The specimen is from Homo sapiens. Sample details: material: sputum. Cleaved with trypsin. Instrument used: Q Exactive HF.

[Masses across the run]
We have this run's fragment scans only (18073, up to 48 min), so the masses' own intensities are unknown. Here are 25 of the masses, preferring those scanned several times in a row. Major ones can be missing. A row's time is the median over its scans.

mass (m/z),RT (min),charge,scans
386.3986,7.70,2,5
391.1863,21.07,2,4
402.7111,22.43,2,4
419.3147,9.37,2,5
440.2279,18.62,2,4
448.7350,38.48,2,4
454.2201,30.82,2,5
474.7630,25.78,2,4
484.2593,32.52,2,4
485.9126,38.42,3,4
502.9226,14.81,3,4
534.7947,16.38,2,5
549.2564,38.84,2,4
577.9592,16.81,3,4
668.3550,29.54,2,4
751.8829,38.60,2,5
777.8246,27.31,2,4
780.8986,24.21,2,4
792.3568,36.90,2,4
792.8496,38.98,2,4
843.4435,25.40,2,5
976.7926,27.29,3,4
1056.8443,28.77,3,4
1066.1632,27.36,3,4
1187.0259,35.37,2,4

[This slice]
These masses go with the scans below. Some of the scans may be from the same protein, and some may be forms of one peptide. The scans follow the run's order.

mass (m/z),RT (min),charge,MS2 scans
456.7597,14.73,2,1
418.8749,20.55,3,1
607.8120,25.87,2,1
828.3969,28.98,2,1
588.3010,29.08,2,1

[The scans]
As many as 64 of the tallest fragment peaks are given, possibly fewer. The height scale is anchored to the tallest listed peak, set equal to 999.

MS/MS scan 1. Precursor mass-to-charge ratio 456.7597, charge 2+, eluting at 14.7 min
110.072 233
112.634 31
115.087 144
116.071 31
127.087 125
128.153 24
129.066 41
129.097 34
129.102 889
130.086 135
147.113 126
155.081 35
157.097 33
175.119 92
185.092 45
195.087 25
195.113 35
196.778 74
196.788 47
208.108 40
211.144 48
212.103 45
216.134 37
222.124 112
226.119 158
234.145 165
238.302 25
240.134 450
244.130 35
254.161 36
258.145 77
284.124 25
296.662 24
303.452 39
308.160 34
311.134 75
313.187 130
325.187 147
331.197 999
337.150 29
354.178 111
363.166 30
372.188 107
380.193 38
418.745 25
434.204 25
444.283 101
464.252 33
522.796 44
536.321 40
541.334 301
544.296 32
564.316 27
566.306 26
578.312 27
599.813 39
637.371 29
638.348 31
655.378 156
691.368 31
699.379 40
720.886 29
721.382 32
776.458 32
Candidate sequences:
1. EKNPLPSK (0.99)
Protein: Thymosin beta-4 (TMSB4X, P62328)
Peak identities: 129.102 [y1-H2O]; 130.086 [y1-NH3]; 147.113 [y1]; 157.097 [int. PS-CO]; 185.092 [int. PS]; 211.144 [int. PL]; 212.103 [int. NP]; 216.134 [y2-H2O]; 226.119 [b4-H2O++]; 234.145 [y2]; 240.134 [b2-H2O]; 258.145 [b2]; 313.187 [y3-H2O]; 325.187 [int. NPL]; 331.197 [y3]; 354.178 [b3-H2O]; 372.188 [b3]; 444.283 [y4]; 541.334 [y5]; 564.316 [b5-H2O]; 637.371 [y6-H2O]; 638.348 [y6-NH3]; 655.378 [y6]

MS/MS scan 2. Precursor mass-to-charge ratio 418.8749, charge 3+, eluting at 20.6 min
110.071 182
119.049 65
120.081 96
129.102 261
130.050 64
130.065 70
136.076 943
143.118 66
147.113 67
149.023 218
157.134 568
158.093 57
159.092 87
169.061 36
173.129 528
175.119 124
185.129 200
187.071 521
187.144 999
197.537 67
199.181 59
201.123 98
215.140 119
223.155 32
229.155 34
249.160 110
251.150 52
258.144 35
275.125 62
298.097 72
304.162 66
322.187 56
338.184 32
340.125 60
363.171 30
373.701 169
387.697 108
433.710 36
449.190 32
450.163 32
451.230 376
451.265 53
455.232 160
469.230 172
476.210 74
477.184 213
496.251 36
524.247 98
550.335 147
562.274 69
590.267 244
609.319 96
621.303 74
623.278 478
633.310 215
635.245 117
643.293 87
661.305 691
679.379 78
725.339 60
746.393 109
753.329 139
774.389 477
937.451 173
Candidate sequences:
1. ALSDHHIYLEG (0.95)
Protein: Fructose-bisphosphate aldolase A (ALDOA, P04075)
Peak identities: 110.071 [immonium H]; 136.076 [immonium Y]; 157.134 [a2]; 185.129 [b2]; 187.071 [y2-H2O]; 340.125 [int. SDH]; 387.697 [b7++]; 469.230 [b8++]; 477.184 [int. SDHH]; 496.251 [a5]; 524.247 [b5]; 633.310 [a6]; 643.293 [b6-H2O]; 661.305 [b6]; 746.393 [a7]; 774.389 [b7]; 937.451 [b8]

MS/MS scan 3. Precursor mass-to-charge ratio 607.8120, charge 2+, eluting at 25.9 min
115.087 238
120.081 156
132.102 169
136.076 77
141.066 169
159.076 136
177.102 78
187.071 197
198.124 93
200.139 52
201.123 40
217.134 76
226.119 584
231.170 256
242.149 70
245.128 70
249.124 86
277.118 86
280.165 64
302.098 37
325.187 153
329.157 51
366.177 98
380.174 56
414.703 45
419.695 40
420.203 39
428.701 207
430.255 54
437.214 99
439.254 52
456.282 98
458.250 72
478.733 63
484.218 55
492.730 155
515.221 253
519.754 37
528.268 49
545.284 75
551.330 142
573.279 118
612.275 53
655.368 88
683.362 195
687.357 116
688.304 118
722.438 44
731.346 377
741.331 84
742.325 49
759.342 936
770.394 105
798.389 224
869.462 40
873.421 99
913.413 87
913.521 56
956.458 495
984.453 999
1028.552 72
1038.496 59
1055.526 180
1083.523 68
Candidate sequences:
1. ADDGRPFPQVI (0.99)
Protein: Fructose-bisphosphate aldolase A (ALDOA, P04075)
Peak identities: 120.081 [immonium F]; 132.102 [y1]; 159.076 [a2]; 187.071 [b2]; 198.124 [int. PQ-CO]; 217.134 [int. PF-CO]; 226.119 [int. PQ]; 231.170 [y2]; 245.128 [int. PF]; 302.098 [b3]; 325.187 [int. PQV]; 329.157 [int. DGR]; 380.174 [b7++]; 419.695 [b8-H2O++]; 428.701 [b8++]; 439.254 [y4-NH3]; 456.282 [y4]; 458.250 [int. GRPF]; 484.218 [b9-NH3++]; 492.730 [b9++]; 515.221 [b5]; 612.275 [b6]; 731.346 [a7]; 741.331 [b7-H2O]; 759.342 [b7]; 913.521 [y8]; 956.458 [a9]; 984.453 [b9]; 1028.552 [y9]; 1055.526 [a10]; 1083.523 [b10]

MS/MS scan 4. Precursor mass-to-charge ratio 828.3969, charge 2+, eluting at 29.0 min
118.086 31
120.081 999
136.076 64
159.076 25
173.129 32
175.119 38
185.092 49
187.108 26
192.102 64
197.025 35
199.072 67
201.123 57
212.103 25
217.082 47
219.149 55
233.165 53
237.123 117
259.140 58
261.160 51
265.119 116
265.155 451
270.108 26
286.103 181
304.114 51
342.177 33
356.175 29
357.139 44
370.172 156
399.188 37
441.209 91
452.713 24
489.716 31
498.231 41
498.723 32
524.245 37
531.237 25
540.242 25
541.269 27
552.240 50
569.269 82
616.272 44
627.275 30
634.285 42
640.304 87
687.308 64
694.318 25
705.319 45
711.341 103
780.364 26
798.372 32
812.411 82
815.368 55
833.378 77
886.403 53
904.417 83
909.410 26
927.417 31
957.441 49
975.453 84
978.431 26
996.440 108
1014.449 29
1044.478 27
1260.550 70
Candidate sequences:
1. YTPSGQAGAAASESLFV (0.99)
Protein: Fructose-bisphosphate aldolase A (ALDOA, P04075)
Peak identities: 118.086 [y1]; 120.081 [immonium F]; 136.076 [immonium Y]; 159.076 [int. AS]; 173.129 [int. SL-CO]; 185.092 [int. PS]; 199.072 [int. SE-H2O]; 201.123 [int. SL]; 217.082 [int. SE]; 233.165 [int. LF-CO]; 237.123 [a2]; 261.160 [int. LF]; 265.119 [b2]; 265.155 [y2]; 286.103 [int. SES-H2O]; 304.114 [int. SES]; 370.172 [int. PSGQ]; 441.209 [int. PSGQA]; 498.231 [int. PSGQAG]; 616.272 [b6-H2O]; 634.285 [b6]; 687.308 [b7-H2O]; 705.319 [b7]; 815.368 [b9-H2O]; 833.378 [b9]; 886.403 [b10-H2O]; 904.417 [b10]; 957.441 [b11-H2O]; 975.453 [b11]; 1044.478 [b12-H2O]; 1260.550 [b14-H2O]

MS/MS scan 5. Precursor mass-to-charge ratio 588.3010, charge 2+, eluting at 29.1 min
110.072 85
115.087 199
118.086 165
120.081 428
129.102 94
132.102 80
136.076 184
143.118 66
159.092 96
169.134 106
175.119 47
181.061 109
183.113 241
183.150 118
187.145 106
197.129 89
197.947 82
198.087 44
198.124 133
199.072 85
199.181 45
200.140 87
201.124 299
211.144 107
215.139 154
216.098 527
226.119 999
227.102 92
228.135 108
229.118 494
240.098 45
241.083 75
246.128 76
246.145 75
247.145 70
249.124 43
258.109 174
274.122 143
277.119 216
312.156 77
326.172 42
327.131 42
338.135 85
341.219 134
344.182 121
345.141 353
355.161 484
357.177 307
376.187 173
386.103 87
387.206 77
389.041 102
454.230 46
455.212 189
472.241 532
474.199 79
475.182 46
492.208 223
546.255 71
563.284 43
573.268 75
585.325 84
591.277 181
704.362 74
Candidate sequences:
1. SQEFVIPQEV (0.98)
Protein: Hexokinase-3 (HK3, P52790)
Peak identities: 118.086 [y1]; 120.081 [immonium F]; 198.087 [b2-H2O]; 199.072 [b2-NH3]; 216.098 [b2]; 229.118 [y2-H2O]; 327.131 [b3-H2O]; 345.141 [b3]; 355.161 [int. PQE]; 357.177 [y3-H2O]; 376.187 [int. EFV]; 454.230 [y4-H2O]; 455.212 [y4-NH3]; 472.241 [y4]; 474.199 [b4-H2O]; 475.182 [b4-NH3]; 492.208 [b4]; 563.284 [a5]; 573.268 [b5-H2O]; 585.325 [y5]; 591.277 [b5]; 704.362 [b6]

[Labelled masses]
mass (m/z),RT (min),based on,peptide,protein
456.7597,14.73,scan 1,EKNPLPSK,TMSB4X
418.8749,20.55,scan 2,ALSDHHIYLEG,ALDOA
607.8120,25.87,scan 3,ADDGRPFPQVI,ALDOA
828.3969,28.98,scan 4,YTPSGQAGAAASESLFV,ALDOA
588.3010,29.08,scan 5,SQEFVIPQEV,HK3

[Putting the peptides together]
- Scans 2, 3 and 4: 3 peptides of Fructose-bisphosphate aldolase A (ALDOA, P04075). These scans cover residues 88-98, 216-226 and 343-359 of its 364 residues.